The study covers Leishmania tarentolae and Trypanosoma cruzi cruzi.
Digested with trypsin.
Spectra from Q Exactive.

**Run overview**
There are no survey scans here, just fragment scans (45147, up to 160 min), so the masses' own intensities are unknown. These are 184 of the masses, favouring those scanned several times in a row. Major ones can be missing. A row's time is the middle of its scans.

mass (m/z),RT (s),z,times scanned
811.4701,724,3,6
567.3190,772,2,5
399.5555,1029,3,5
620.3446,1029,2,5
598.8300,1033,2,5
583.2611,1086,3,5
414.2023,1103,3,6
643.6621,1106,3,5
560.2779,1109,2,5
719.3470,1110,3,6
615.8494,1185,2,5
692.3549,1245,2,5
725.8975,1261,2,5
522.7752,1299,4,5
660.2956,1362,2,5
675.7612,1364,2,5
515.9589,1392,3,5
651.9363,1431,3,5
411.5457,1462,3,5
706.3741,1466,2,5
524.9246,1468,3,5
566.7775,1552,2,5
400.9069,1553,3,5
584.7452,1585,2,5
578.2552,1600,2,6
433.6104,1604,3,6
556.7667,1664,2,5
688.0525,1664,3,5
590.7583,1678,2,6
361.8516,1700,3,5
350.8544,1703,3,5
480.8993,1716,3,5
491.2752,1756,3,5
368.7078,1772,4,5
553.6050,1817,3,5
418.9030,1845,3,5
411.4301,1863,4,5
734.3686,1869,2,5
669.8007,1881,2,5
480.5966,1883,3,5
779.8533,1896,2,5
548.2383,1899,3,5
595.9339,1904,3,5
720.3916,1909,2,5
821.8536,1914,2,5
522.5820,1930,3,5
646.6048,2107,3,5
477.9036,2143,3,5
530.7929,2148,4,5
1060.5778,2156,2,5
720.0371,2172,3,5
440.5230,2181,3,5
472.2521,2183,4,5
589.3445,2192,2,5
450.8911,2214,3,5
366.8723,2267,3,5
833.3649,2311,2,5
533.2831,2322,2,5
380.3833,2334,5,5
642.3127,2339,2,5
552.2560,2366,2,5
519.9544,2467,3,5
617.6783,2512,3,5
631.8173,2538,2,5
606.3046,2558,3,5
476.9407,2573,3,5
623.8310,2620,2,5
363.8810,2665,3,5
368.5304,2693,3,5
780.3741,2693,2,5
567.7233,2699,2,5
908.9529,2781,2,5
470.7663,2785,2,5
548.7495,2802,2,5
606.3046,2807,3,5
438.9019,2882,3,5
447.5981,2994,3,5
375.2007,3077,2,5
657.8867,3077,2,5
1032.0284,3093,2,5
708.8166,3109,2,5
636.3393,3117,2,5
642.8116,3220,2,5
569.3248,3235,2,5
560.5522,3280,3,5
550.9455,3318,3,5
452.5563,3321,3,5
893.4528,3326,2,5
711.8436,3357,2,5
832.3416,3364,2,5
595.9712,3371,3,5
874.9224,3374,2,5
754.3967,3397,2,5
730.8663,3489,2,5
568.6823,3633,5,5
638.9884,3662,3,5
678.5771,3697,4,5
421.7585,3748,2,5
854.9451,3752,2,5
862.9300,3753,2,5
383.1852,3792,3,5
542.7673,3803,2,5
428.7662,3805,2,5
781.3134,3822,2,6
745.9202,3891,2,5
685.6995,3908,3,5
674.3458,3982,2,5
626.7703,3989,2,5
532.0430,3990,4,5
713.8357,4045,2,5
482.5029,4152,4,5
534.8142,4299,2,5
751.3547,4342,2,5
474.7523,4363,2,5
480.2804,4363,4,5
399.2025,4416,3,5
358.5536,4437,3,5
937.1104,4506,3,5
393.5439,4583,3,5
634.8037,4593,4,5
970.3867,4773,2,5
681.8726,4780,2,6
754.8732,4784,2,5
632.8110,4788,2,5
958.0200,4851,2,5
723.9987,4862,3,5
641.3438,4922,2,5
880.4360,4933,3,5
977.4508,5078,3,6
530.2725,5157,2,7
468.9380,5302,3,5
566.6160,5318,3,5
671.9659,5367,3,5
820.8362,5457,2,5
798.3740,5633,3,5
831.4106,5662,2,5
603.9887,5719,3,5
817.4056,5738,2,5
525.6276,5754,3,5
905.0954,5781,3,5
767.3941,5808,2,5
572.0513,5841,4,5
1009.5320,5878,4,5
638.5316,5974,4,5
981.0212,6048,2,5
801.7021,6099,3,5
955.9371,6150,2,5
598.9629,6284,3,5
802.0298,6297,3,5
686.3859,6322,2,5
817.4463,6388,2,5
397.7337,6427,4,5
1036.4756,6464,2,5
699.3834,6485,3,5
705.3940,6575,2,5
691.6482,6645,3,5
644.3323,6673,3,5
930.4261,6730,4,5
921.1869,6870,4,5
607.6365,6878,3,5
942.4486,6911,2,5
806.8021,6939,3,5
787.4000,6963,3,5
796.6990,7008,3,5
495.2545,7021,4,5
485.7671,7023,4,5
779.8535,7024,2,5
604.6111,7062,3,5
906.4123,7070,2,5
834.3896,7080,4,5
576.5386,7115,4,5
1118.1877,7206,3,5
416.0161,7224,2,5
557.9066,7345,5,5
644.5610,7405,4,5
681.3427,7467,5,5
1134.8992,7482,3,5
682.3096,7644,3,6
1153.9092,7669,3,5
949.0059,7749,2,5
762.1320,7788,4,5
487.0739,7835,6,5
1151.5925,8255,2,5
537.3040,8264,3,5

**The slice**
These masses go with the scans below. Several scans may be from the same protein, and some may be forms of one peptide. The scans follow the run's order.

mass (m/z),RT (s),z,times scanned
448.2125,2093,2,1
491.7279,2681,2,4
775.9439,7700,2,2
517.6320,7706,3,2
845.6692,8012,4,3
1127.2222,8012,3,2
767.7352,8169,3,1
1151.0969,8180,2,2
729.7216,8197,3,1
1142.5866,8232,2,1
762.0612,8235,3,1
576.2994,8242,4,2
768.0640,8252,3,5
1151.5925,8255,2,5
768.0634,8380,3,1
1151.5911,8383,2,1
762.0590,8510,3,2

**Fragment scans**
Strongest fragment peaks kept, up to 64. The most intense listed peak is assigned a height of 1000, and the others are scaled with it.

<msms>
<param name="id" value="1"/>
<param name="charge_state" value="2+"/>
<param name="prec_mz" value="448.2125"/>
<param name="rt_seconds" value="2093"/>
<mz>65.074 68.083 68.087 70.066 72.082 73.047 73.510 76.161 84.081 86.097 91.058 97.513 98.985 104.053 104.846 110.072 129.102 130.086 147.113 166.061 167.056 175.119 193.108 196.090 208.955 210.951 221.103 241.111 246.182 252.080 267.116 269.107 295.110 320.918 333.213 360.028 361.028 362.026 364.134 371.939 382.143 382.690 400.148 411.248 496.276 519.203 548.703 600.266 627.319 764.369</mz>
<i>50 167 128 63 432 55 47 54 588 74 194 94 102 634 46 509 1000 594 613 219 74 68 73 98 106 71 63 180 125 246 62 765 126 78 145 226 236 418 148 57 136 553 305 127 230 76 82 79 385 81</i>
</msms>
Putative peptide: MHMYSVK (99%)
Protein: Pyruvate dehydrogenase E1 component subunit alpha (C3747_2g671, O96865, Trypanosoma cruzi)
Annotation: 147.113 -> y1, 246.182 -> y2, 333.213 -> y3, 496.276 -> y4, 627.319 -> y5, 764.369 -> y6, 382.690 -> y6^2, 269.107 -> b2, 400.148 -> b3, 129.102 -> y1-H2O, 130.086 -> y1-NH3, 382.143 -> b3-H2O, 241.111 -> a2, 267.116 -> MY-CO internal, 295.110 -> MY internal, 519.203 -> HMYS internal, 72.082 -> imm. V, 84.081 -> imm. K-NH3, 104.053 -> imm. M, 110.072 -> imm. H

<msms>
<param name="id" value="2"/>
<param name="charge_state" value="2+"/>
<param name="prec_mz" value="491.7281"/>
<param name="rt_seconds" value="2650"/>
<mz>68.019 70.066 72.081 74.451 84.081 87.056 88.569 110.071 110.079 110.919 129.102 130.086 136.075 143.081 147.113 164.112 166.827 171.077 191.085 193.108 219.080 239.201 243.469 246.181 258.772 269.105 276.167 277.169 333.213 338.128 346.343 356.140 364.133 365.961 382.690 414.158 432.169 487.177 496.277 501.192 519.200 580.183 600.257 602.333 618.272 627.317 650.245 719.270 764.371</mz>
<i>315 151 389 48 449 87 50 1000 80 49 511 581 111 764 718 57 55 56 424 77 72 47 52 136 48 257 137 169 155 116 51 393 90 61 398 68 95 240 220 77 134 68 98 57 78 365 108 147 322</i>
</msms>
Compared with scan 1, the neutral mass is about 87.03 Da heavier. The peaks in common include scan 1's y1, y2, y3, y4, y5, y6 and y6^2. Moved by the same mass: that scan's b2 to 356.140 (b3 here), b3 to 487.177 (b4 here).
Putative peptide: SMHMYSVK (99%)
Protein: Pyruvate dehydrogenase E1 component subunit alpha (C3747_2g671, O96865, Trypanosoma cruzi)
Annotation: 147.113 -> y1, 246.181 -> y2, 333.213 -> y3, 496.277 -> y4, 627.317 -> y5, 764.371 -> y6, 382.690 -> y6^2, 219.080 -> b2, 356.140 -> b3, 487.177 -> b4, 650.245 -> b5, 129.102 -> y1-H2O, 130.086 -> y1-NH3, 338.128 -> b3-H2O, 719.270 -> b6-H2O, 191.085 -> a2, 269.105 -> MH internal, 432.169 -> HMY internal, 519.200 -> HMYS internal, 72.081 -> imm. V, 84.081 -> imm. K-NH3, 110.071 -> imm. H, 136.075 -> imm. Y

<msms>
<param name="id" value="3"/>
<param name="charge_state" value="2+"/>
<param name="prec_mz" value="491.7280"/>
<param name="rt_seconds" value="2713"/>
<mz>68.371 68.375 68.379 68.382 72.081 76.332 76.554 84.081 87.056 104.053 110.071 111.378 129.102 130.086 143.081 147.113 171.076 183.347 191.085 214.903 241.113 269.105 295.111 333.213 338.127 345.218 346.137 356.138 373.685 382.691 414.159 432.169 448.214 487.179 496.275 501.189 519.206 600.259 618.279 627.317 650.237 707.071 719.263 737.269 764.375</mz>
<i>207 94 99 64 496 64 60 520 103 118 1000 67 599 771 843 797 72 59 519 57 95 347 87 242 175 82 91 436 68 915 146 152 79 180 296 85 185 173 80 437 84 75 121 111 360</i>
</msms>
Same precursor as scan 2. The peaks in common include that scan's b4, b5, y1, y3, y4, y5, y6 and y6^2.
Putative peptide: SMHMYSVK (99%)
Protein: Pyruvate dehydrogenase E1 component subunit alpha (C3747_2g671, O96865, Trypanosoma cruzi)
Annotation: 147.113 -> y1, 333.213 -> y3, 496.275 -> y4, 627.317 -> y5, 764.375 -> y6, 382.691 -> y6^2, 448.214 -> y7^2, 356.138 -> b3, 487.179 -> b4, 650.237 -> b5, 737.269 -> b6, 129.102 -> y1-H2O, 130.086 -> y1-NH3, 373.685 -> y6-H2O^2, 338.127 -> b3-H2O, 719.263 -> b6-H2O, 191.085 -> a2, 241.113 -> MH-CO internal, 269.105 -> MH internal, 295.111 -> MY internal, 432.169 -> HMY internal, 72.081 -> imm. V, 84.081 -> imm. K-NH3, 104.053 -> imm. M, 110.071 -> imm. H

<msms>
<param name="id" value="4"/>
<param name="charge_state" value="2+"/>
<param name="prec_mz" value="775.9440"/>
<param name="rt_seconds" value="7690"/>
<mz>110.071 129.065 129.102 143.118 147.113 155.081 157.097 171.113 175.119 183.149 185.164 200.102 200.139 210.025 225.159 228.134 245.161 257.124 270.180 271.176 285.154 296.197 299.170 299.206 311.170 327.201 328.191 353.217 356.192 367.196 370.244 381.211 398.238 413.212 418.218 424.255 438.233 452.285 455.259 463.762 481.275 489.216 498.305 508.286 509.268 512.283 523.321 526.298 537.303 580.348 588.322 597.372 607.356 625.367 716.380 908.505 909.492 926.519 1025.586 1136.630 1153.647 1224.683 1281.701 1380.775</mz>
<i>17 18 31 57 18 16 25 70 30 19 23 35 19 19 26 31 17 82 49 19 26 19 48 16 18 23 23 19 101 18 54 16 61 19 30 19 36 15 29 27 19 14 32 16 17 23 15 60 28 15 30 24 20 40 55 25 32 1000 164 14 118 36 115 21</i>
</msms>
Putative peptide: GIVGAQVPIGAGLGWR (99%)
Protein: Pyruvate dehydrogenase E1 component subunit alpha (C3747_2g671, O96865, Trypanosoma cruzi)
Annotation: 175.119 -> y1, 418.218 -> y3, 588.322 -> y5, 716.380 -> y7, 926.519 -> y9, 463.762 -> y9^2, 1025.586 -> y10, 1153.647 -> y11, 1224.683 -> y12, 1281.701 -> y13, 1380.775 -> y14, 171.113 -> b2, 270.180 -> b3, 327.201 -> b4, 398.238 -> b5, 526.298 -> b6, 625.367 -> b7, 909.492 -> y9-NH3, 508.286 -> b6-H2O, 509.268 -> b6-NH3, 607.356 -> b7-H2O, 143.118 -> a2, 299.206 -> a4, 370.244 -> a5, 498.305 -> a6, 597.372 -> a7, 129.065 -> GA internal, 129.102 -> VG-CO internal, 157.097 -> VG internal, 200.102 -> AQ internal, 200.139 -> QV-CO internal, 228.134 -> QV internal, 257.124 -> GAQ internal, 299.170 -> AQV internal, 356.192 -> VGAQ internal

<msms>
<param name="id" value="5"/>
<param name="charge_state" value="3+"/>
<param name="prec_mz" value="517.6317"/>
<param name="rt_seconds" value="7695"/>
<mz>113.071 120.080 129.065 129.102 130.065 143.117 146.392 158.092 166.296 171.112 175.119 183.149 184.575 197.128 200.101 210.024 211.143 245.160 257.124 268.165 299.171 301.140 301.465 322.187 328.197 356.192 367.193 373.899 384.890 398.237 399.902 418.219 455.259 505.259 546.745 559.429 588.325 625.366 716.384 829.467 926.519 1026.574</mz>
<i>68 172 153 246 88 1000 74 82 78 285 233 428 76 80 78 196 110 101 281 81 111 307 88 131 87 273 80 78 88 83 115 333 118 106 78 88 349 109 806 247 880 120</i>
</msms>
The same neutral mass as scan 4, at another charge and at about the same time. Recurring here: that scan's b2, b5, b7, y1, y3, y5, y7 and y9.
Putative peptide: GIVGAQVPIGAGLGWR (99%)
Protein: Pyruvate dehydrogenase E1 component subunit alpha (C3747_2g671, O96865, Trypanosoma cruzi)
Annotation: 175.119 -> y1, 418.219 -> y3, 588.325 -> y5, 716.384 -> y7, 829.467 -> y8, 926.519 -> y9, 171.112 -> b2, 398.237 -> b5, 625.366 -> b7, 158.092 -> y1-NH3, 143.117 -> a2, 129.065 -> GA internal, 183.149 -> PI-CO internal, 197.128 -> VP internal, 200.101 -> AQ internal, 211.143 -> PI internal, 257.124 -> GAQ internal, 268.165 -> PIG internal, 299.171 -> AQV internal, 356.192 -> VGAQ internal

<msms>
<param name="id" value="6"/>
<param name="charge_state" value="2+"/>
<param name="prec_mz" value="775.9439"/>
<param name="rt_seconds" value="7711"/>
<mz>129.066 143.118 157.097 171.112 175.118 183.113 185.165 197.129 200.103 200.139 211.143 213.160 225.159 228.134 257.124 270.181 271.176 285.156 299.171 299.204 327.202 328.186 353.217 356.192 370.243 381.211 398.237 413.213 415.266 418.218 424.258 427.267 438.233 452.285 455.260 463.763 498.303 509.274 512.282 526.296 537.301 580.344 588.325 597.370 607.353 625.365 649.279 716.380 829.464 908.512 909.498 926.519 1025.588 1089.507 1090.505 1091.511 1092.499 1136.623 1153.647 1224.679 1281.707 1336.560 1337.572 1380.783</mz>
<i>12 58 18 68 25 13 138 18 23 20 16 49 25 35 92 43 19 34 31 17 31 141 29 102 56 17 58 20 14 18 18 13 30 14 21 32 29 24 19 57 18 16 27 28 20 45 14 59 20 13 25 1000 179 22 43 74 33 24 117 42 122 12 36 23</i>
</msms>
The same neutral mass as scan 5, in a different charge state and at about the same time. Recurring here: that scan's b5, b7, y1, y3, y5, y7, y8 and y9.
Putative peptide: GIVGAQVPIGAGLGWR (99%)
Protein: Pyruvate dehydrogenase E1 component subunit alpha (C3747_2g671, O96865, Trypanosoma cruzi)
Annotation: 175.118 -> y1, 418.218 -> y3, 588.325 -> y5, 716.380 -> y7, 829.464 -> y8, 926.519 -> y9, 463.763 -> y9^2, 1025.588 -> y10, 1153.647 -> y11, 1224.679 -> y12, 1281.707 -> y13, 1380.783 -> y14, 171.112 -> b2, 270.181 -> b3, 327.202 -> b4, 398.237 -> b5, 526.296 -> b6, 625.365 -> b7, 909.498 -> y9-NH3, 1136.623 -> y11-NH3, 509.274 -> b6-NH3, 607.353 -> b7-H2O, 143.118 -> a2, 370.243 -> a5, 498.303 -> a6, 597.370 -> a7, 129.066 -> GA internal, 157.097 -> VG internal, 185.165 -> IV-CO internal, 197.129 -> VP internal, 200.103 -> AQ internal, 200.139 -> QV-CO internal, 211.143 -> PI internal, 213.160 -> IV internal, 228.134 -> QV internal, 257.124 -> GAQ internal, 299.171 -> AQV internal, 356.192 -> VGAQ internal

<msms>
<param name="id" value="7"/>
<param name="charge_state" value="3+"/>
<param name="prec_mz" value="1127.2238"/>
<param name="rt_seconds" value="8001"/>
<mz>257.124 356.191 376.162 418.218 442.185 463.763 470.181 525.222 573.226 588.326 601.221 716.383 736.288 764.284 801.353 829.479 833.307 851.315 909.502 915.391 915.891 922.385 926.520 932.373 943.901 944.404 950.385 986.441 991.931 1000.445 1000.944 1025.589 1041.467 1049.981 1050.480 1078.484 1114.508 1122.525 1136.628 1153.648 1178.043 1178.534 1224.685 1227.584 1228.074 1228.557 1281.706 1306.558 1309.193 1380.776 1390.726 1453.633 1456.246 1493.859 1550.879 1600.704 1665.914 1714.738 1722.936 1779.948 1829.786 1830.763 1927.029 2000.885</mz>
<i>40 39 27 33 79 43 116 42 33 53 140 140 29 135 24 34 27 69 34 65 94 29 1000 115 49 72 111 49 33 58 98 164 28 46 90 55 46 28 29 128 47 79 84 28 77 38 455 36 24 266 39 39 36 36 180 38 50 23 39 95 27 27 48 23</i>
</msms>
Compared with scan 4, this peptide measures about 1828.78 Da heavier. Recurring here: that scan's y7, y9, y9^2, y10, y11, y12, y13 and y14.
Putative peptide: GGSMHMYSVKNNFFGGN[Deamidated]GIVGAQVPIGAGLGWR (99%)
Protein: Pyruvate dehydrogenase E1 component subunit alpha (C3747_2g671, O96865, Trypanosoma cruzi)
Annotation: 418.218 -> y3, 588.326 -> y5, 716.383 -> y7, 926.520 -> y9, 463.763 -> y9^2, 1025.589 -> y10, 1153.648 -> y11, 1224.685 -> y12, 1281.706 -> y13, 1380.776 -> y14, 1493.859 -> y15, 1550.879 -> y16, 1665.914 -> y17, 1722.936 -> y18, 1779.948 -> y19, 1927.029 -> y20, 470.181 -> b5, 601.221 -> b6, 764.284 -> b7, 851.315 -> b8, 950.385 -> b9, 1078.484 -> b10, 1306.558 -> b12, 1453.633 -> b13, 1600.704 -> b14, 1714.738 -> b16, 1829.786 -> b17, 915.391 -> b17^2, 943.901 -> b18^2, 1000.445 -> b19^2, 1049.981 -> b20^2, 1178.043 -> b23^2, 1227.584 -> b24^2, 909.502 -> y9-NH3, 1136.628 -> y11-NH3, 833.307 -> b8-H2O, 932.373 -> b9-H2O, 991.931 -> b19-NH3^2, 1041.467 -> b20-NH3^2, 442.185 -> a5, 573.226 -> a6, 736.288 -> a7, 922.385 -> a9, 1050.480 -> a10, 257.124 -> GAQ internal, 356.191 -> VGAQ internal, 376.162 -> NNF internal, 915.891 -> b17^2+i, 944.404 -> b18^2+i, 1000.944 -> b19^2+i

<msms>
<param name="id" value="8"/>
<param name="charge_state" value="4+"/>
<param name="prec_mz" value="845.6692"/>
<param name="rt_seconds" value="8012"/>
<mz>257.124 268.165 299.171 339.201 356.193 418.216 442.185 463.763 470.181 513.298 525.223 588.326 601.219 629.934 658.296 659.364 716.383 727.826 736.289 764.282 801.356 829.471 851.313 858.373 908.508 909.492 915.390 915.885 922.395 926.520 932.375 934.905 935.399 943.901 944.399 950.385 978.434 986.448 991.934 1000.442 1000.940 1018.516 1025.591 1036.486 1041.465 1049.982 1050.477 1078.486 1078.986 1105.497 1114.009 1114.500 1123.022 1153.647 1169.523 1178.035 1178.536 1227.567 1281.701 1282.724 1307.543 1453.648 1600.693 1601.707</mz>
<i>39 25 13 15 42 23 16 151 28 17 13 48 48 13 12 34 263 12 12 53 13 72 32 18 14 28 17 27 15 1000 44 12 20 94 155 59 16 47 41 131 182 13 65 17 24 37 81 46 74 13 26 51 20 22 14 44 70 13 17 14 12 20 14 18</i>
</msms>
Putative peptide: GGSMHMYSVKNN[Deamidated]FFGGNGIVGAQVPIGAGLGWR (45%); or GGSMHMYSVKN[Deamidated]NFFGGNGIVGAQVPIGAGLGWR (40%); or GGSMHMYSVKNNFFGGN[Deamidated]GIVGAQVPIGAGLGWR (10%)
Localization is not certain.
Protein: Pyruvate dehydrogenase E1 component subunit alpha (C3747_2g671, O96865, Trypanosoma cruzi)
Annotation under the best match: 418.216 -> y3, 588.326 -> y5, 659.364 -> y6, 716.383 -> y7, 829.471 -> y8, 926.520 -> y9, 463.763 -> y9^2, 1025.591 -> y10, 513.298 -> y10^2, 1153.647 -> y11, 1281.701 -> y13, 470.181 -> b5, 601.219 -> b6, 764.282 -> b7, 851.313 -> b8, 950.385 -> b9, 1078.486 -> b10, 1307.543 -> b12, 727.826 -> b13^2, 1601.707 -> b14, 801.356 -> b14^2, 858.373 -> b16^2, 915.390 -> b17^2, 943.901 -> b18^2, 1000.442 -> b19^2, 1049.982 -> b20^2, 1114.009 -> b22^2, 1178.035 -> b23^2, 1227.567 -> b24^2, 909.492 -> y9-NH3, 932.375 -> b9-H2O, 934.905 -> b18-H2O^2, 935.399 -> b18-NH3^2, 991.934 -> b19-NH3^2, 1041.465 -> b20-NH3^2, 1105.497 -> b22-NH3^2, 1169.523 -> b23-NH3^2, 442.185 -> a5, 736.289 -> a7, 922.395 -> a9, 257.124 -> GAQ internal, 268.165 -> PIG internal, 299.171 -> AQV internal, 339.201 -> PIGA internal, 356.193 -> VGAQ internal, 915.885 -> b17^2+i, 944.399 -> b18^2+i, 1000.940 -> b19^2+i, 1050.477 -> b20^2+i, 1178.536 -> b23^2+i

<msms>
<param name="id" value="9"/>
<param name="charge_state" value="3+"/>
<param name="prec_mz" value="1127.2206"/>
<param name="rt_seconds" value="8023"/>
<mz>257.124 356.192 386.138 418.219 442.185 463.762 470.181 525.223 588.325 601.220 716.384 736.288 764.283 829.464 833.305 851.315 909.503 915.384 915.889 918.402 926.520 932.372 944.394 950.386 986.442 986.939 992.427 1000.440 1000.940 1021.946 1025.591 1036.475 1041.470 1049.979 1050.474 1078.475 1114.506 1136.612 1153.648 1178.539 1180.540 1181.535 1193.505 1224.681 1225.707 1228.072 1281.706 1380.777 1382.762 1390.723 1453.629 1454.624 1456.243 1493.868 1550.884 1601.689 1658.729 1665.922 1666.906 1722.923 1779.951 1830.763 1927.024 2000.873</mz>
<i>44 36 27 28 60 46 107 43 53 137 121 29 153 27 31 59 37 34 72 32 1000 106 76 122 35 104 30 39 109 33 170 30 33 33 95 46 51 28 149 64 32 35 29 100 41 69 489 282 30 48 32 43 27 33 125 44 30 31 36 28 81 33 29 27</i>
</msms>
Same precursor as scan 7 and at about the same time. Recurring here: scan 7's y13, y14, y15, y16, y17, y18, y19 and y20.
Putative peptide: GGSMHMYSVKNNFFGGN[Deamidated]GIVGAQVPIGAGLGWR (75%); or anything else (25%)
Protein: Pyruvate dehydrogenase E1 component subunit alpha (C3747_2g671, O96865, Trypanosoma cruzi), if the peptide is right
Annotation: 418.219 -> y3, 588.325 -> y5, 716.384 -> y7, 829.464 -> y8, 926.520 -> y9, 463.762 -> y9^2, 1025.591 -> y10, 1153.648 -> y11, 1224.681 -> y12, 1281.706 -> y13, 1380.777 -> y14, 1493.868 -> y15, 1550.884 -> y16, 1665.922 -> y17, 1722.923 -> y18, 1779.951 -> y19, 1927.024 -> y20, 470.181 -> b5, 601.220 -> b6, 764.283 -> b7, 851.315 -> b8, 950.386 -> b9, 1078.475 -> b10, 1453.629 -> b13, 915.384 -> b17^2, 1000.440 -> b19^2, 1049.979 -> b20^2, 909.503 -> y9-NH3, 1136.612 -> y11-NH3, 833.305 -> b8-H2O, 932.372 -> b9-H2O, 1041.470 -> b20-NH3^2, 442.185 -> a5, 736.288 -> a7, 257.124 -> GAQ internal, 356.192 -> VGAQ internal, 915.889 -> b17^2+i, 1454.624 -> b13+i

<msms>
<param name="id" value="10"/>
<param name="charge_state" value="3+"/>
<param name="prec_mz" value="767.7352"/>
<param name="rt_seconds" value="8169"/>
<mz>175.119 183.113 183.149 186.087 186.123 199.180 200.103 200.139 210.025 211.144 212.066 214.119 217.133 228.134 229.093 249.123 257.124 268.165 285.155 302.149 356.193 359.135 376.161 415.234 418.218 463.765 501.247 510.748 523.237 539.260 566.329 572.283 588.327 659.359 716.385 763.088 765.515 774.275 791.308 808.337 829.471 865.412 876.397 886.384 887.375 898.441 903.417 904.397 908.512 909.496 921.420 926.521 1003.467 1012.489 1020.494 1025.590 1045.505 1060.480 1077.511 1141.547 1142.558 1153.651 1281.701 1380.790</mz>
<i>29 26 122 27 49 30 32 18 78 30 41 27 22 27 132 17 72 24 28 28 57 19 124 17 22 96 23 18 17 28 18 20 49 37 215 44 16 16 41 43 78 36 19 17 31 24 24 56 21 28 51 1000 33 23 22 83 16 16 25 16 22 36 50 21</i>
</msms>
Compared with scan 4, the neutral mass is about 750.31 Da heavier. Recurring here: that scan's y5, y7, y9, y9^2, y10, y11, y13 and y14. Moved by the same mass: that scan's b2 to 921.420 (b9 here), b3 to 1020.494 (b10 here), b4 to 1077.511 (b11 here).
Putative peptide: NNFFGGNGIVGAQVPIGAGLGWR (99%)
Protein: Pyruvate dehydrogenase E1 component subunit alpha (C3747_2g671, O96865, Trypanosoma cruzi)
Annotation: 175.119 -> y1, 418.218 -> y3, 588.327 -> y5, 659.359 -> y6, 716.385 -> y7, 829.471 -> y8, 415.234 -> y8^2, 926.521 -> y9, 463.765 -> y9^2, 1025.590 -> y10, 1153.651 -> y11, 1281.701 -> y13, 1380.790 -> y14, 229.093 -> b2, 376.161 -> b3, 523.237 -> b4, 808.337 -> b8, 921.420 -> b9, 1020.494 -> b10, 1077.511 -> b11, 909.496 -> y9-NH3, 212.066 -> b2-NH3, 359.135 -> b3-NH3, 791.308 -> b8-NH3, 903.417 -> b9-H2O, 904.397 -> b9-NH3, 1003.467 -> b10-NH3, 1060.480 -> b11-NH3, 183.149 -> PI-CO internal, 186.087 -> GAG internal, 200.103 -> AQ internal, 200.139 -> QV-CO internal, 211.144 -> PI internal, 228.134 -> QV internal, 257.124 -> GAQ internal, 268.165 -> PIG internal, 285.155 -> NGI internal, 356.193 -> VGAQ internal

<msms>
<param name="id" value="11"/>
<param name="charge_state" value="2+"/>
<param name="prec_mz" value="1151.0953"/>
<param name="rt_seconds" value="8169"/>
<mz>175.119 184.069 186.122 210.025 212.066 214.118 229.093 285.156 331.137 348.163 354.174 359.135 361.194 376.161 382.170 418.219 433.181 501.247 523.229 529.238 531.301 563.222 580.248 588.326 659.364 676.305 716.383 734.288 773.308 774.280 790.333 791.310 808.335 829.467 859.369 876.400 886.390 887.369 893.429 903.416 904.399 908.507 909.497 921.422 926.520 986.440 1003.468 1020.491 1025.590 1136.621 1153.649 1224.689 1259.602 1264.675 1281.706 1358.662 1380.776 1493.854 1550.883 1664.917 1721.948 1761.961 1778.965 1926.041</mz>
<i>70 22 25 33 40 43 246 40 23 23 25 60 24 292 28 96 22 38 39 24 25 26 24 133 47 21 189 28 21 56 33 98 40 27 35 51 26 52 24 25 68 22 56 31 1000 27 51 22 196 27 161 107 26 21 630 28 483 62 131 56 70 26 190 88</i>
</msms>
Same neutral mass as scan 10, at another charge and at about the same time. Shared peaks include scan 10's y6, y7, y8, y9, y10, y11, y13 and y14.
Putative peptide: NNFFGGNGIVGAQVPIGAGLGWR (99%)
Protein: Pyruvate dehydrogenase E1 component subunit alpha (C3747_2g671, O96865, Trypanosoma cruzi)
Annotation: 175.119 -> y1, 361.194 -> y2, 418.219 -> y3, 531.301 -> y4, 588.326 -> y5, 659.364 -> y6, 716.383 -> y7, 829.467 -> y8, 926.520 -> y9, 1025.590 -> y10, 1153.649 -> y11, 1224.689 -> y12, 1281.706 -> y13, 1380.776 -> y14, 1493.854 -> y15, 1550.883 -> y16, 1664.917 -> y17, 1721.948 -> y18, 1778.965 -> y19, 1926.041 -> y20, 229.093 -> b2, 376.161 -> b3, 523.229 -> b4, 580.248 -> b5, 808.335 -> b8, 921.422 -> b9, 1020.491 -> b10, 909.497 -> y9-NH3, 1136.621 -> y11-NH3, 1264.675 -> y13-NH3, 212.066 -> b2-NH3, 359.135 -> b3-NH3, 563.222 -> b5-NH3, 734.288 -> b7-NH3, 790.333 -> b8-H2O, 791.310 -> b8-NH3, 903.416 -> b9-H2O, 904.399 -> b9-NH3, 1003.468 -> b10-NH3, 348.163 -> a3, 893.429 -> a9, 285.156 -> NGI internal

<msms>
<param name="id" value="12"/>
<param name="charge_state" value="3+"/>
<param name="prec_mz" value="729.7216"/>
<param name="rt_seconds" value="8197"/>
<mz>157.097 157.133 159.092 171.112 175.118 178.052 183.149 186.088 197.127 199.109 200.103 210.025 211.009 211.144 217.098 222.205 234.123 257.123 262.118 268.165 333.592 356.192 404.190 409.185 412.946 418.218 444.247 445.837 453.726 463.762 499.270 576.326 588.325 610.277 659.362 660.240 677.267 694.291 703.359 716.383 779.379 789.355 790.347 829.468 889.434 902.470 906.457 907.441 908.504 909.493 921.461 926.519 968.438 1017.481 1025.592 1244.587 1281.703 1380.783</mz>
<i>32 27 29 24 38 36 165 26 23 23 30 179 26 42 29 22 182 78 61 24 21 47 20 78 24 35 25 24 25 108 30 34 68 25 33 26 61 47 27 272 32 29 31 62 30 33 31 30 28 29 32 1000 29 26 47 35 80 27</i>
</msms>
Against scan 11, this peptide measures about 114.03 Da lighter. Recurring here: scan 11's y5, y6, y7, y8, y9, y10, y13 and y14. Moved by the same mass: scan 11's b8 to 694.291 (b7 here), b10 to 906.457 (b9 here).
Putative peptide: NFFGGNGIVGAQVPIGAGLGWR (99%)
Protein: Pyruvate dehydrogenase E1 component subunit alpha (C3747_2g671, O96865, Trypanosoma cruzi)
Annotation: 175.118 -> y1, 418.218 -> y3, 588.325 -> y5, 659.362 -> y6, 716.383 -> y7, 829.468 -> y8, 926.519 -> y9, 463.762 -> y9^2, 1025.592 -> y10, 1281.703 -> y13, 1380.783 -> y14, 262.118 -> b2, 409.185 -> b3, 694.291 -> b7, 906.457 -> b9, 909.493 -> y9-NH3, 677.267 -> b7-NH3, 789.355 -> b8-H2O, 790.347 -> b8-NH3, 1017.481 -> b11-NH3, 1244.587 -> b13-NH3, 234.123 -> a2, 157.097 -> VG internal, 171.112 -> GI internal, 183.149 -> PI-CO internal, 186.088 -> GAG internal, 197.127 -> VP internal, 200.103 -> AQ internal, 211.144 -> PI internal, 257.123 -> GAQ internal, 268.165 -> PIG internal, 356.192 -> VGAQ internal, 159.092 -> imm. W

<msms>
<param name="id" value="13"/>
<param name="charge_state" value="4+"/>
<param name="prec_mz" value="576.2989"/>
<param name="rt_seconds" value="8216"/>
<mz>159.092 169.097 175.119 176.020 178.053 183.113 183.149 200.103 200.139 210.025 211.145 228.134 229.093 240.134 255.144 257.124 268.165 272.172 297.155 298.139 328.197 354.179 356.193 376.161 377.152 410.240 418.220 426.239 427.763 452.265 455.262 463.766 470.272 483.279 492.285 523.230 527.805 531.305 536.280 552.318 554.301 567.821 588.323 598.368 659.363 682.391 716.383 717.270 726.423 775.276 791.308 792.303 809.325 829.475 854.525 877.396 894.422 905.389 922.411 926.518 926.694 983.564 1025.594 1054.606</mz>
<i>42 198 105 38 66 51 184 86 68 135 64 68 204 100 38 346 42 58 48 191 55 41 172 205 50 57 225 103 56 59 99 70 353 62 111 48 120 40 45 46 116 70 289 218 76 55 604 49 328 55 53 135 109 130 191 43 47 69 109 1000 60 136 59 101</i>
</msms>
Relative to scan 10, this peptide measures about 0.98 Da heavier. Shared peaks include scan 10's y3, y5, y6, y7, y8, y9, y9^2 and y10. Shifted by that mass: that scan's b8 to 809.325, b9 to 922.411.
Putative peptide: NNFFGGN[Deamidated]GIVGAQVPIGAGLGWR (90%)
Protein: Pyruvate dehydrogenase E1 component subunit alpha (C3747_2g671, O96865, Trypanosoma cruzi)
Annotation: 175.119 -> y1, 418.220 -> y3, 531.305 -> y4, 588.323 -> y5, 659.363 -> y6, 716.383 -> y7, 829.475 -> y8, 926.518 -> y9, 463.766 -> y9^2, 1025.594 -> y10, 229.093 -> b2, 376.161 -> b3, 523.230 -> b4, 809.325 -> b8, 922.411 -> b9, 791.308 -> b8-H2O, 792.303 -> b8-NH3, 905.389 -> b9-NH3, 183.149 -> PI-CO internal, 200.103 -> AQ internal, 200.139 -> QV-CO internal, 211.145 -> PI internal, 228.134 -> QV internal, 257.124 -> GAQ internal, 268.165 -> PIG internal, 356.193 -> VGAQ internal, 159.092 -> imm. W

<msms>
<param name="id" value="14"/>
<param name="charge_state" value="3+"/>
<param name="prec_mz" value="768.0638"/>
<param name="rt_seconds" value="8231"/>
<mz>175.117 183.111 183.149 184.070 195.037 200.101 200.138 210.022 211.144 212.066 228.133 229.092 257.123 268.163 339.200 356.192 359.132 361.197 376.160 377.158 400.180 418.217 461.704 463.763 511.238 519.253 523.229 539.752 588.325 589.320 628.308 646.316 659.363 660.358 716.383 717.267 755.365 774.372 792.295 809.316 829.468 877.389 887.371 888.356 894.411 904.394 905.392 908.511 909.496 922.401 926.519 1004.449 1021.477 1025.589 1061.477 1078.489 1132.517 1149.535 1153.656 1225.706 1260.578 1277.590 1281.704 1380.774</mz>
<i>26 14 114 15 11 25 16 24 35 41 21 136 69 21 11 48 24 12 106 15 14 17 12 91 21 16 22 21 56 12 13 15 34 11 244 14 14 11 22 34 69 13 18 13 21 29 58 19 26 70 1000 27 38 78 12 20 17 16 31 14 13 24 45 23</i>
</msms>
The same neutral mass as scan 13, in a different charge state and at about the same time. Shared peaks include that scan's y3, y5, y6, y7, y8, y9, y9^2 and y10.
Putative peptide: NNFFGGN[Deamidated]GIVGAQVPIGAGLGWR (90%)
Protein: Pyruvate dehydrogenase E1 component subunit alpha (C3747_2g671, O96865, Trypanosoma cruzi)
Annotation: 175.117 -> y1, 361.197 -> y2, 418.217 -> y3, 588.325 -> y5, 659.363 -> y6, 716.383 -> y7, 829.468 -> y8, 926.519 -> y9, 463.763 -> y9^2, 1025.589 -> y10, 1153.656 -> y11, 1281.704 -> y13, 1380.774 -> y14, 229.092 -> b2, 376.160 -> b3, 523.229 -> b4, 809.316 -> b8, 922.401 -> b9, 1021.477 -> b10, 1078.489 -> b11, 1149.535 -> b12, 1277.590 -> b13, 909.496 -> y9-NH3, 212.066 -> b2-NH3, 359.132 -> b3-NH3, 792.295 -> b8-NH3, 904.394 -> b9-H2O, 1004.449 -> b10-NH3, 1061.477 -> b11-NH3, 1132.517 -> b12-NH3, 1260.578 -> b13-NH3, 894.411 -> a9, 183.149 -> PI-CO internal, 200.101 -> AQ internal, 200.138 -> QV-CO internal, 211.144 -> PI internal, 228.133 -> QV internal, 257.123 -> GAQ internal, 268.163 -> PIG internal, 339.200 -> PIGA internal, 356.192 -> VGAQ internal

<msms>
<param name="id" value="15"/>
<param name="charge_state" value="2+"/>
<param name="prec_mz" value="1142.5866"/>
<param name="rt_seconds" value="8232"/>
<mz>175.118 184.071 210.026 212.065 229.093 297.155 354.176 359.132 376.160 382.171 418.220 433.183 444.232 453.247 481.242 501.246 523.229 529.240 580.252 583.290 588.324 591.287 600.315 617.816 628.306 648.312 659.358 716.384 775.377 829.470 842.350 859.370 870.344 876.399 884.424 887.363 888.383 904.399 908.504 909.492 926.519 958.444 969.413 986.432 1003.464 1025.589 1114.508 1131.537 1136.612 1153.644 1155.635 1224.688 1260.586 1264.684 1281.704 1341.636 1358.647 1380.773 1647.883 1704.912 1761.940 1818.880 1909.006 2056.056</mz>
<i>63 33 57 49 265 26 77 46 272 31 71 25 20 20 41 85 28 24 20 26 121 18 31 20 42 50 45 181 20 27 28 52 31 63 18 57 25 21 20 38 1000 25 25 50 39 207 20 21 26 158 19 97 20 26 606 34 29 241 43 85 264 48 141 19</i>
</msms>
Relative to scan 11, this peptide measures about 17.02 Da lighter. Shared peaks include scan 11's y7, y8, y9, y10, y11, y12, y13 and y14. Moved by the same mass: scan 11's b9 to 904.399, b10 to 1003.464, y17 to 1647.883, y18 to 1704.912, y19 to 1761.940.
Putative peptide: NNFFGGN[Ammonia-loss]GIVGAQVPIGAGLGWR (70%); or anything else (30%)
Protein: Pyruvate dehydrogenase E1 component subunit alpha (C3747_2g671, O96865, Trypanosoma cruzi), if the peptide is right
Annotation: 175.118 -> y1, 418.220 -> y3, 588.324 -> y5, 659.358 -> y6, 716.384 -> y7, 829.470 -> y8, 926.519 -> y9, 1025.589 -> y10, 1153.644 -> y11, 1224.688 -> y12, 1281.704 -> y13, 1380.773 -> y14, 1647.883 -> y17, 1704.912 -> y18, 1761.940 -> y19, 1909.006 -> y20, 2056.056 -> y21, 229.093 -> b2, 376.160 -> b3, 523.229 -> b4, 580.252 -> b5, 904.399 -> b9, 1003.464 -> b10, 1358.647 -> b14, 909.492 -> y9-NH3, 1136.612 -> y11-NH3, 1264.684 -> y13-NH3, 212.065 -> b2-NH3, 359.132 -> b3-NH3, 887.363 -> b9-NH3, 986.432 -> b10-NH3, 876.399 -> a9

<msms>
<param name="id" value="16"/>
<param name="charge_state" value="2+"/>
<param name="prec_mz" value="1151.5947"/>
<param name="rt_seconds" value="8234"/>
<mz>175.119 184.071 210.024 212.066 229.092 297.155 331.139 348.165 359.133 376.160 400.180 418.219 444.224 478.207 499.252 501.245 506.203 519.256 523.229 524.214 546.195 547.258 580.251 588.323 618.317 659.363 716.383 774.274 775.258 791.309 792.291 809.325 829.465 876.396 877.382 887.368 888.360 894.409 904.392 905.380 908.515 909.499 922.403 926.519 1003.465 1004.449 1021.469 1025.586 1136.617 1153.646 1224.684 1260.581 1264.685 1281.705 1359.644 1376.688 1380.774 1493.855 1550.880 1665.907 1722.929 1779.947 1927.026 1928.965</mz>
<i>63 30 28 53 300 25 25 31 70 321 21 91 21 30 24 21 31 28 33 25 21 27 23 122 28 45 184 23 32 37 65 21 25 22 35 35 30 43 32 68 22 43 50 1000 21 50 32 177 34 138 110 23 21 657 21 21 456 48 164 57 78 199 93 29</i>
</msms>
Same neutral mass as scan 14, in a different charge state and at about the same time. Shared peaks include that scan's y6, y7, y8, y9, y10, y11, y13 and y14.
Putative peptide: NNFFGGN[Deamidated]GIVGAQVPIGAGLGWR (99%)
Protein: Pyruvate dehydrogenase E1 component subunit alpha (C3747_2g671, O96865, Trypanosoma cruzi)
Annotation: 175.119 -> y1, 418.219 -> y3, 588.323 -> y5, 659.363 -> y6, 716.383 -> y7, 829.465 -> y8, 926.519 -> y9, 1025.586 -> y10, 1153.646 -> y11, 1224.684 -> y12, 1281.705 -> y13, 1380.774 -> y14, 1493.855 -> y15, 1550.880 -> y16, 1665.907 -> y17, 1722.929 -> y18, 1779.947 -> y19, 1927.026 -> y20, 229.092 -> b2, 376.160 -> b3, 523.229 -> b4, 580.251 -> b5, 809.325 -> b8, 922.403 -> b9, 1021.469 -> b10, 909.499 -> y9-NH3, 1136.617 -> y11-NH3, 1264.685 -> y13-NH3, 212.066 -> b2-NH3, 359.133 -> b3-NH3, 506.203 -> b4-NH3, 791.309 -> b8-H2O, 792.291 -> b8-NH3, 904.392 -> b9-H2O, 905.380 -> b9-NH3, 1003.465 -> b10-H2O, 1004.449 -> b10-NH3, 348.165 -> a3, 894.409 -> a9

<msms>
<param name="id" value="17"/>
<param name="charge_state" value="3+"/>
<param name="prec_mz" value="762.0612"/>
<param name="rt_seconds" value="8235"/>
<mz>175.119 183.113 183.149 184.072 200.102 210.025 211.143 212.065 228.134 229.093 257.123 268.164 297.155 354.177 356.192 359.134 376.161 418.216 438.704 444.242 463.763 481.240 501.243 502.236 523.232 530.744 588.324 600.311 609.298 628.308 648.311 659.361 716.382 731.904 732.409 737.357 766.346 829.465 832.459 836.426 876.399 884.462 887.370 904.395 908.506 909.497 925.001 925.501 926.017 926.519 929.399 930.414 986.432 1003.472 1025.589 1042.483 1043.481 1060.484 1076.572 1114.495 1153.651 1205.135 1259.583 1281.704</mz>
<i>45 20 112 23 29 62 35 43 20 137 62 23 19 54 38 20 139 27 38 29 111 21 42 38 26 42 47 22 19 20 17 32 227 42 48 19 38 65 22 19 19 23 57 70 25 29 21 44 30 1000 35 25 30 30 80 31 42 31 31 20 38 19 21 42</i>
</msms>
Relative to scan 11, the neutral mass is about 17.01 Da lighter. The peaks in common include scan 11's y5, y6, y7, y8, y9, y10, y11 and y13. Shifted by that mass: that scan's b9 to 904.395.
Putative peptide: NNFFGGN[Ammonia-loss]GIVGAQVPIGAGLGWR (70%); or anything else (30%)
Protein: Pyruvate dehydrogenase E1 component subunit alpha (C3747_2g671, O96865, Trypanosoma cruzi), if the peptide is right
Annotation: 175.119 -> y1, 418.216 -> y3, 588.324 -> y5, 659.361 -> y6, 716.382 -> y7, 829.465 -> y8, 926.519 -> y9, 463.763 -> y9^2, 1025.589 -> y10, 1153.651 -> y11, 1281.704 -> y13, 229.093 -> b2, 376.161 -> b3, 523.232 -> b4, 904.395 -> b9, 1060.484 -> b11, 1259.583 -> b13, 909.497 -> y9-NH3, 212.065 -> b2-NH3, 359.134 -> b3-NH3, 887.370 -> b9-NH3, 986.432 -> b10-NH3, 1114.495 -> b12-NH3, 876.399 -> a9, 183.149 -> PI-CO internal, 200.102 -> AQ internal, 211.143 -> PI internal, 228.134 -> QV internal, 257.123 -> GAQ internal, 268.164 -> PIG internal, 356.192 -> VGAQ internal

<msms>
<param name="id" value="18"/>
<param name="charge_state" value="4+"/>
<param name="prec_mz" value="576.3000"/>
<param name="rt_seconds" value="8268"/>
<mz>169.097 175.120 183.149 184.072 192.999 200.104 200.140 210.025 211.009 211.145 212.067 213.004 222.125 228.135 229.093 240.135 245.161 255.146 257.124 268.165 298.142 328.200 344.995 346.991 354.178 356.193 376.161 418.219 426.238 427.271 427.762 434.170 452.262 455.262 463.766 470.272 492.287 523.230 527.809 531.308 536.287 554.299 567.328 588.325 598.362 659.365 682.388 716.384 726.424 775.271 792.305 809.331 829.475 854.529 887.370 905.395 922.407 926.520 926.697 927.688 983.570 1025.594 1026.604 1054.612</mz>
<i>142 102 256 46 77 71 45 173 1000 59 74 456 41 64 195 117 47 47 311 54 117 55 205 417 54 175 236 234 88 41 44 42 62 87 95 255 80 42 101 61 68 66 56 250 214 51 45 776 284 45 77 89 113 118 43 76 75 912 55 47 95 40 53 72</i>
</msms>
Same neutral mass as scan 14, in a different charge state. The peaks in common include that scan's y3, y5, y6, y7, y8, y9, y9^2 and y10.
Putative peptide: NNFFGGN[Deamidated]GIVGAQVPIGAGLGWR (90%)
Protein: Pyruvate dehydrogenase E1 component subunit alpha (C3747_2g671, O96865, Trypanosoma cruzi)
Annotation: 175.120 -> y1, 418.219 -> y3, 531.308 -> y4, 588.325 -> y5, 659.365 -> y6, 716.384 -> y7, 829.475 -> y8, 926.520 -> y9, 463.766 -> y9^2, 1025.594 -> y10, 229.093 -> b2, 376.161 -> b3, 523.230 -> b4, 809.331 -> b8, 922.407 -> b9, 682.388 -> y14-NH3^2, 212.067 -> b2-NH3, 792.305 -> b8-NH3, 905.395 -> b9-NH3, 228.135 -> VGA internal, 257.124 -> GAQ internal, 268.165 -> PIG internal, 356.193 -> VGAQ internal

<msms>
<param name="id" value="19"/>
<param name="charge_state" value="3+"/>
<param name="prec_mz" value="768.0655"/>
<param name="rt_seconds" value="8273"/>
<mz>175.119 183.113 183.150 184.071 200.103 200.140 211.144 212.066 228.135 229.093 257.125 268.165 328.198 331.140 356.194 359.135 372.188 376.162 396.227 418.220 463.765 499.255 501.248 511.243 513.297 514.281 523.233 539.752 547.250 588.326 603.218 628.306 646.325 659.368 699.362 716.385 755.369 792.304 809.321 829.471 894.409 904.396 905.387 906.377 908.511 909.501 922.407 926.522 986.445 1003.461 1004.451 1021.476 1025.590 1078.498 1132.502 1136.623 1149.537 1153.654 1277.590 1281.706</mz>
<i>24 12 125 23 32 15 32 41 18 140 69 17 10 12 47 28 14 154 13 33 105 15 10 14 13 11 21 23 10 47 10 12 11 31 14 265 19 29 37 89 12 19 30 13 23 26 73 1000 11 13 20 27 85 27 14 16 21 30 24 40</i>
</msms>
The same neutral mass as scan 16, in a different charge state. Shared peaks include scan 16's y5, y6, y7, y8, y9, y10, y11 and y13.
Putative peptide: NNFFGGN[Deamidated]GIVGAQVPIGAGLGWR (90%)
Protein: Pyruvate dehydrogenase E1 component subunit alpha (C3747_2g671, O96865, Trypanosoma cruzi)
Annotation: 175.119 -> y1, 418.220 -> y3, 588.326 -> y5, 659.368 -> y6, 716.385 -> y7, 829.471 -> y8, 926.522 -> y9, 463.765 -> y9^2, 1025.590 -> y10, 513.297 -> y10^2, 1153.654 -> y11, 1281.706 -> y13, 229.093 -> b2, 376.162 -> b3, 523.233 -> b4, 809.321 -> b8, 922.407 -> b9, 1021.476 -> b10, 1078.498 -> b11, 1149.537 -> b12, 1277.590 -> b13, 514.281 -> y4-NH3, 699.362 -> y7-NH3, 909.501 -> y9-NH3, 1136.623 -> y11-NH3, 212.066 -> b2-NH3, 359.135 -> b3-NH3, 904.396 -> b9-H2O, 905.387 -> b9-NH3, 1003.461 -> b10-H2O, 1004.451 -> b10-NH3, 1132.502 -> b12-NH3, 894.409 -> a9, 183.150 -> PI-CO internal, 200.103 -> AQ internal, 200.140 -> QV-CO internal, 211.144 -> PI internal, 228.135 -> QV internal, 257.125 -> GAQ internal, 268.165 -> PIG internal, 356.194 -> VGAQ internal, 396.227 -> AQVP internal

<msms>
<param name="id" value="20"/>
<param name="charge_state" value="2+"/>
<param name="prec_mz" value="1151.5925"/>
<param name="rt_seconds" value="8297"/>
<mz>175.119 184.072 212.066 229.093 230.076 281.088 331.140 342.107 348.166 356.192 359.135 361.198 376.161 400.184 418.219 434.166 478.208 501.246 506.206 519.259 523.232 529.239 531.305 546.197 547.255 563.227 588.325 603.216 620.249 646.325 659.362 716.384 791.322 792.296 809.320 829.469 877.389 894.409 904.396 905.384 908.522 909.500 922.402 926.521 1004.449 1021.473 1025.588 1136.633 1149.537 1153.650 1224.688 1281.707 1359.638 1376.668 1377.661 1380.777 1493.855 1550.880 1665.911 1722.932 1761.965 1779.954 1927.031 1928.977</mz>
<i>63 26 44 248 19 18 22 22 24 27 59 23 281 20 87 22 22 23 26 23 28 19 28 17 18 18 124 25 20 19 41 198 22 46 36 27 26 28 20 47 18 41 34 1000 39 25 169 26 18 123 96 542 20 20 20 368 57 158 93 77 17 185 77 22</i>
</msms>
Same neutral mass as scan 18, in a different charge state and at about the same time. Recurring here: that scan's y3, y4, y5, y6, y7, y8, y9 and y10.
Putative peptide: NNFFGGN[Deamidated]GIVGAQVPIGAGLGWR (99%)
Protein: Pyruvate dehydrogenase E1 component subunit alpha (C3747_2g671, O96865, Trypanosoma cruzi)
Annotation: 175.119 -> y1, 361.198 -> y2, 418.219 -> y3, 531.305 -> y4, 588.325 -> y5, 659.362 -> y6, 716.384 -> y7, 829.469 -> y8, 926.521 -> y9, 1025.588 -> y10, 1153.650 -> y11, 1224.688 -> y12, 1281.707 -> y13, 1380.777 -> y14, 1493.855 -> y15, 1550.880 -> y16, 1665.911 -> y17, 1722.932 -> y18, 1779.954 -> y19, 1927.031 -> y20, 229.093 -> b2, 376.161 -> b3, 523.232 -> b4, 809.320 -> b8, 922.402 -> b9, 1021.473 -> b10, 1149.537 -> b12, 1376.668 -> b14, 909.500 -> y9-NH3, 212.066 -> b2-NH3, 359.135 -> b3-NH3, 506.206 -> b4-NH3, 563.227 -> b5-NH3, 620.249 -> b6-NH3, 792.296 -> b8-NH3, 904.396 -> b9-H2O, 905.384 -> b9-NH3, 1004.449 -> b10-NH3, 1359.638 -> b14-NH3, 348.166 -> a3, 894.409 -> a9, 230.076 -> GGN[Deamidated] internal, 356.192 -> VGAQ internal, 1377.661 -> b14+i

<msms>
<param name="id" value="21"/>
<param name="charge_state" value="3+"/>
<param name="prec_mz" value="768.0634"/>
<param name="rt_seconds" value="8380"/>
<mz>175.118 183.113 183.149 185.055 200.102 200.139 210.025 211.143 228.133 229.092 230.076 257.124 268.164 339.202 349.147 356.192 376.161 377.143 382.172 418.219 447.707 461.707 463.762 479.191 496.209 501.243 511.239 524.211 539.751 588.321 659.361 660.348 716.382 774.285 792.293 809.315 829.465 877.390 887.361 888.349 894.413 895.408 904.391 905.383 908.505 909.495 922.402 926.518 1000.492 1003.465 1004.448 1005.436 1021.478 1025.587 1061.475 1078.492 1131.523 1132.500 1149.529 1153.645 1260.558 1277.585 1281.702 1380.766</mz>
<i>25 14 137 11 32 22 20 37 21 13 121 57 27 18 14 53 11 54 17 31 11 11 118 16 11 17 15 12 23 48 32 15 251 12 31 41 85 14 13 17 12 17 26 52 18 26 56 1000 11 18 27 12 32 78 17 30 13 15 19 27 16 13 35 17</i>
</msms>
The same precursor as scan 14, but 2 min later. A modification may sit on another residue here, which would move the fragments between the two sites. The peaks in common include scan 14's y7, y8, y9, y9^2, y10, y11, y13 and y14.
Putative peptide: NN[Deamidated]FFGGNGIVGAQVPIGAGLGWR (70%); or N[Deamidated]NFFGGNGIVGAQVPIGAGLGWR (25%)
Localization is not certain.
Protein: Pyruvate dehydrogenase E1 component subunit alpha (C3747_2g671, O96865, Trypanosoma cruzi)
Annotation under the best match: 175.118 -> y1, 418.219 -> y3, 588.321 -> y5, 659.361 -> y6, 716.382 -> y7, 829.465 -> y8, 926.518 -> y9, 463.762 -> y9^2, 1025.587 -> y10, 1153.645 -> y11, 1281.702 -> y13, 1380.766 -> y14, 230.076 -> b2, 377.143 -> b3, 524.211 -> b4, 809.315 -> b8, 922.402 -> b9, 1021.478 -> b10, 1078.492 -> b11, 1149.529 -> b12, 1277.585 -> b13, 909.495 -> y9-NH3, 792.293 -> b8-NH3, 904.391 -> b9-H2O, 905.383 -> b9-NH3, 1003.465 -> b10-H2O, 1004.448 -> b10-NH3, 1131.523 -> b12-H2O, 1132.500 -> b12-NH3, 1260.558 -> b13-NH3, 349.147 -> a3, 894.413 -> a9, 183.149 -> PI-CO internal, 200.102 -> AQ internal, 200.139 -> QV-CO internal, 211.143 -> PI internal, 228.133 -> QV internal, 229.092 -> GGN internal, 257.124 -> GAQ internal, 268.164 -> PIG internal, 339.202 -> PIGA internal, 356.192 -> VGAQ internal, 376.161 -> FGGN internal

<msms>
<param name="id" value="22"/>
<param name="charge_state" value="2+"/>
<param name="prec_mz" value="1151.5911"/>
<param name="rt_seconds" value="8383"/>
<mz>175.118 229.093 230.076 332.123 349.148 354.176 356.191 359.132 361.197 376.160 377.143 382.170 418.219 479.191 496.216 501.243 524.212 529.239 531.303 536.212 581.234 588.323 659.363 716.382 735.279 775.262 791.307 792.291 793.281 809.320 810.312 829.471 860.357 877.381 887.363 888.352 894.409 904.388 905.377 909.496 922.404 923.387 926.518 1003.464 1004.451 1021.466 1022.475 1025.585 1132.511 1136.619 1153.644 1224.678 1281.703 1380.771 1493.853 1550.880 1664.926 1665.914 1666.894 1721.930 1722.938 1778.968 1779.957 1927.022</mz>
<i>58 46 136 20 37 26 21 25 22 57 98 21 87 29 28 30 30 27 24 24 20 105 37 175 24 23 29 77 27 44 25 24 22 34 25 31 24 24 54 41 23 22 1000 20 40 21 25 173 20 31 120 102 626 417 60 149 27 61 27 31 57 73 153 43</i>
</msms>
The same neutral mass as scan 13, in a different charge state, but 3 min later. A modification may sit on another residue here, which would move the fragments between the two sites. The peaks in common include scan 13's y3, y4, y5, y6, y7, y8, y9 and y10.
Putative peptide: NN[Deamidated]FFGGNGIVGAQVPIGAGLGWR (75%); or N[Deamidated]NFFGGNGIVGAQVPIGAGLGWR (15%)
Localization is not certain.
Protein: Pyruvate dehydrogenase E1 component subunit alpha (C3747_2g671, O96865, Trypanosoma cruzi)
Annotation under the best match: 175.118 -> y1, 361.197 -> y2, 418.219 -> y3, 531.303 -> y4, 588.323 -> y5, 659.363 -> y6, 716.382 -> y7, 829.471 -> y8, 926.518 -> y9, 1025.585 -> y10, 1153.644 -> y11, 1224.678 -> y12, 1281.703 -> y13, 1380.771 -> y14, 1493.853 -> y15, 1550.880 -> y16, 1664.926 -> y17, 1721.930 -> y18, 1778.968 -> y19, 230.076 -> b2, 377.143 -> b3, 524.212 -> b4, 581.234 -> b5, 809.320 -> b8, 922.404 -> b9, 1021.466 -> b10, 909.496 -> y9-NH3, 1136.619 -> y11-NH3, 359.132 -> b3-H2O, 791.307 -> b8-H2O, 792.291 -> b8-NH3, 904.388 -> b9-H2O, 905.377 -> b9-NH3, 1003.464 -> b10-H2O, 1004.451 -> b10-NH3, 1132.511 -> b12-NH3, 349.148 -> a3, 496.216 -> a4, 894.409 -> a9, 229.093 -> GGN internal, 356.191 -> VGAQ internal, 376.160 -> FGGN internal, 1022.475 -> b10+i, 1722.938 -> y18+i, 1779.957 -> y19+i

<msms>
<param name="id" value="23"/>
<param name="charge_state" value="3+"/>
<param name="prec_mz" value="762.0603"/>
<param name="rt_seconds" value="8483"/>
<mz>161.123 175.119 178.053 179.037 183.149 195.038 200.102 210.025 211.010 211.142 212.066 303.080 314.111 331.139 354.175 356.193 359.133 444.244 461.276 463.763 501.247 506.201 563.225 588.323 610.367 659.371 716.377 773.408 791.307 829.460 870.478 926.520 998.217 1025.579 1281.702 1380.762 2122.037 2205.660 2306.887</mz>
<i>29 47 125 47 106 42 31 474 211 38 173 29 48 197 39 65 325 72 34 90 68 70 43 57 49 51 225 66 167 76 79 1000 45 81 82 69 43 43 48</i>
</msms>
Putative peptide: N[Ammonia-loss]NFFGGNGIVGAQVPIGAGLGWR (35%); or NN[Ammonia-loss]FFGGNGIVGAQVPIGAGLGWR (35%); or anything else (30%)
Localization is not certain.
Protein: Pyruvate dehydrogenase E1 component subunit alpha (C3747_2g671, O96865, Trypanosoma cruzi), if the peptide is right
Annotation under the best match: 175.119 -> y1, 588.323 -> y5, 659.371 -> y6, 716.377 -> y7, 829.460 -> y8, 926.520 -> y9, 463.763 -> y9^2, 1025.579 -> y10, 1281.702 -> y13, 1380.762 -> y14, 212.066 -> b2, 359.133 -> b3, 506.201 -> b4, 563.225 -> b5, 791.307 -> b8, 195.038 -> b2-NH3, 331.139 -> a3, 183.149 -> PI-CO internal, 200.102 -> AQ internal, 211.142 -> PI internal, 356.193 -> VGAQ internal

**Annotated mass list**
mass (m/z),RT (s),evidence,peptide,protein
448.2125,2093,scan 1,MHMYSVK,Pyruvate dehydrogenase E1 component subunit alpha (O96865)
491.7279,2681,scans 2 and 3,SMHMYSVK,Pyruvate dehydrogenase E1 component subunit alpha (O96865)
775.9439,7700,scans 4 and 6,GIVGAQVPIGAGLGWR,Pyruvate dehydrogenase E1 component subunit alpha (O96865)
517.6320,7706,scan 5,GIVGAQVPIGAGLGWR,Pyruvate dehydrogenase E1 component subunit alpha (O96865)
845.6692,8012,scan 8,GGSMHMYSVKNN[Deamidated]FFGGNGIVGAQVPIGAGLGWR (site uncertain),Pyruvate dehydrogenase E1 component subunit alpha (O96865)
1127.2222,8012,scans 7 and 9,GGSMHMYSVKNNFFGGN[Deamidated]GIVGAQVPIGAGLGWR,Pyruvate dehydrogenase E1 component subunit alpha (O96865)
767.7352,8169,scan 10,NNFFGGNGIVGAQVPIGAGLGWR,Pyruvate dehydrogenase E1 component subunit alpha (O96865)
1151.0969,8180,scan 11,NNFFGGNGIVGAQVPIGAGLGWR,Pyruvate dehydrogenase E1 component subunit alpha (O96865)
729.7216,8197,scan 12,NFFGGNGIVGAQVPIGAGLGWR,Pyruvate dehydrogenase E1 component subunit alpha (O96865)
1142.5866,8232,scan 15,NNFFGGN[Ammonia-loss]GIVGAQVPIGAGLGWR (uncertain),"Pyruvate dehydrogenase E1 component subunit alpha (O96865), if the peptide is right"
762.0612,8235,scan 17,NNFFGGN[Ammonia-loss]GIVGAQVPIGAGLGWR (uncertain),"Pyruvate dehydrogenase E1 component subunit alpha (O96865), if the peptide is right"
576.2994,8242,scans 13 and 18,NNFFGGN[Deamidated]GIVGAQVPIGAGLGWR,Pyruvate dehydrogenase E1 component subunit alpha (O96865)
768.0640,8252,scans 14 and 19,NNFFGGN[Deamidated]GIVGAQVPIGAGLGWR,Pyruvate dehydrogenase E1 component subunit alpha (O96865)
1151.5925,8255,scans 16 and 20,NNFFGGN[Deamidated]GIVGAQVPIGAGLGWR,Pyruvate dehydrogenase E1 component subunit alpha (O96865)
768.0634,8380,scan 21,NN[Deamidated]FFGGNGIVGAQVPIGAGLGWR (site uncertain),Pyruvate dehydrogenase E1 component subunit alpha (O96865)
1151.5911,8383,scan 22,NN[Deamidated]FFGGNGIVGAQVPIGAGLGWR (site uncertain),Pyruvate dehydrogenase E1 component subunit alpha (O96865)
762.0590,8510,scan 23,N[Ammonia-loss]NFFGGNGIVGAQVPIGAGLGWR (only a guess),"Pyruvate dehydrogenase E1 component subunit alpha (O96865), if the peptide is right"

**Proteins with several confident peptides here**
- Scans 1, 2, 3, 4, 5, 6, 7, 8, 10, 11, 12, 13, 14, 16, 18, 19, 20, 21 and 22: 6 peptides of Pyruvate dehydrogenase E1 component subunit alpha (C3747_2g671, O96865, Trypanosoma cruzi). These scans cover residues 136-168 of its 378 residues. Scans 9, 15, 17 and 23 may belong here too.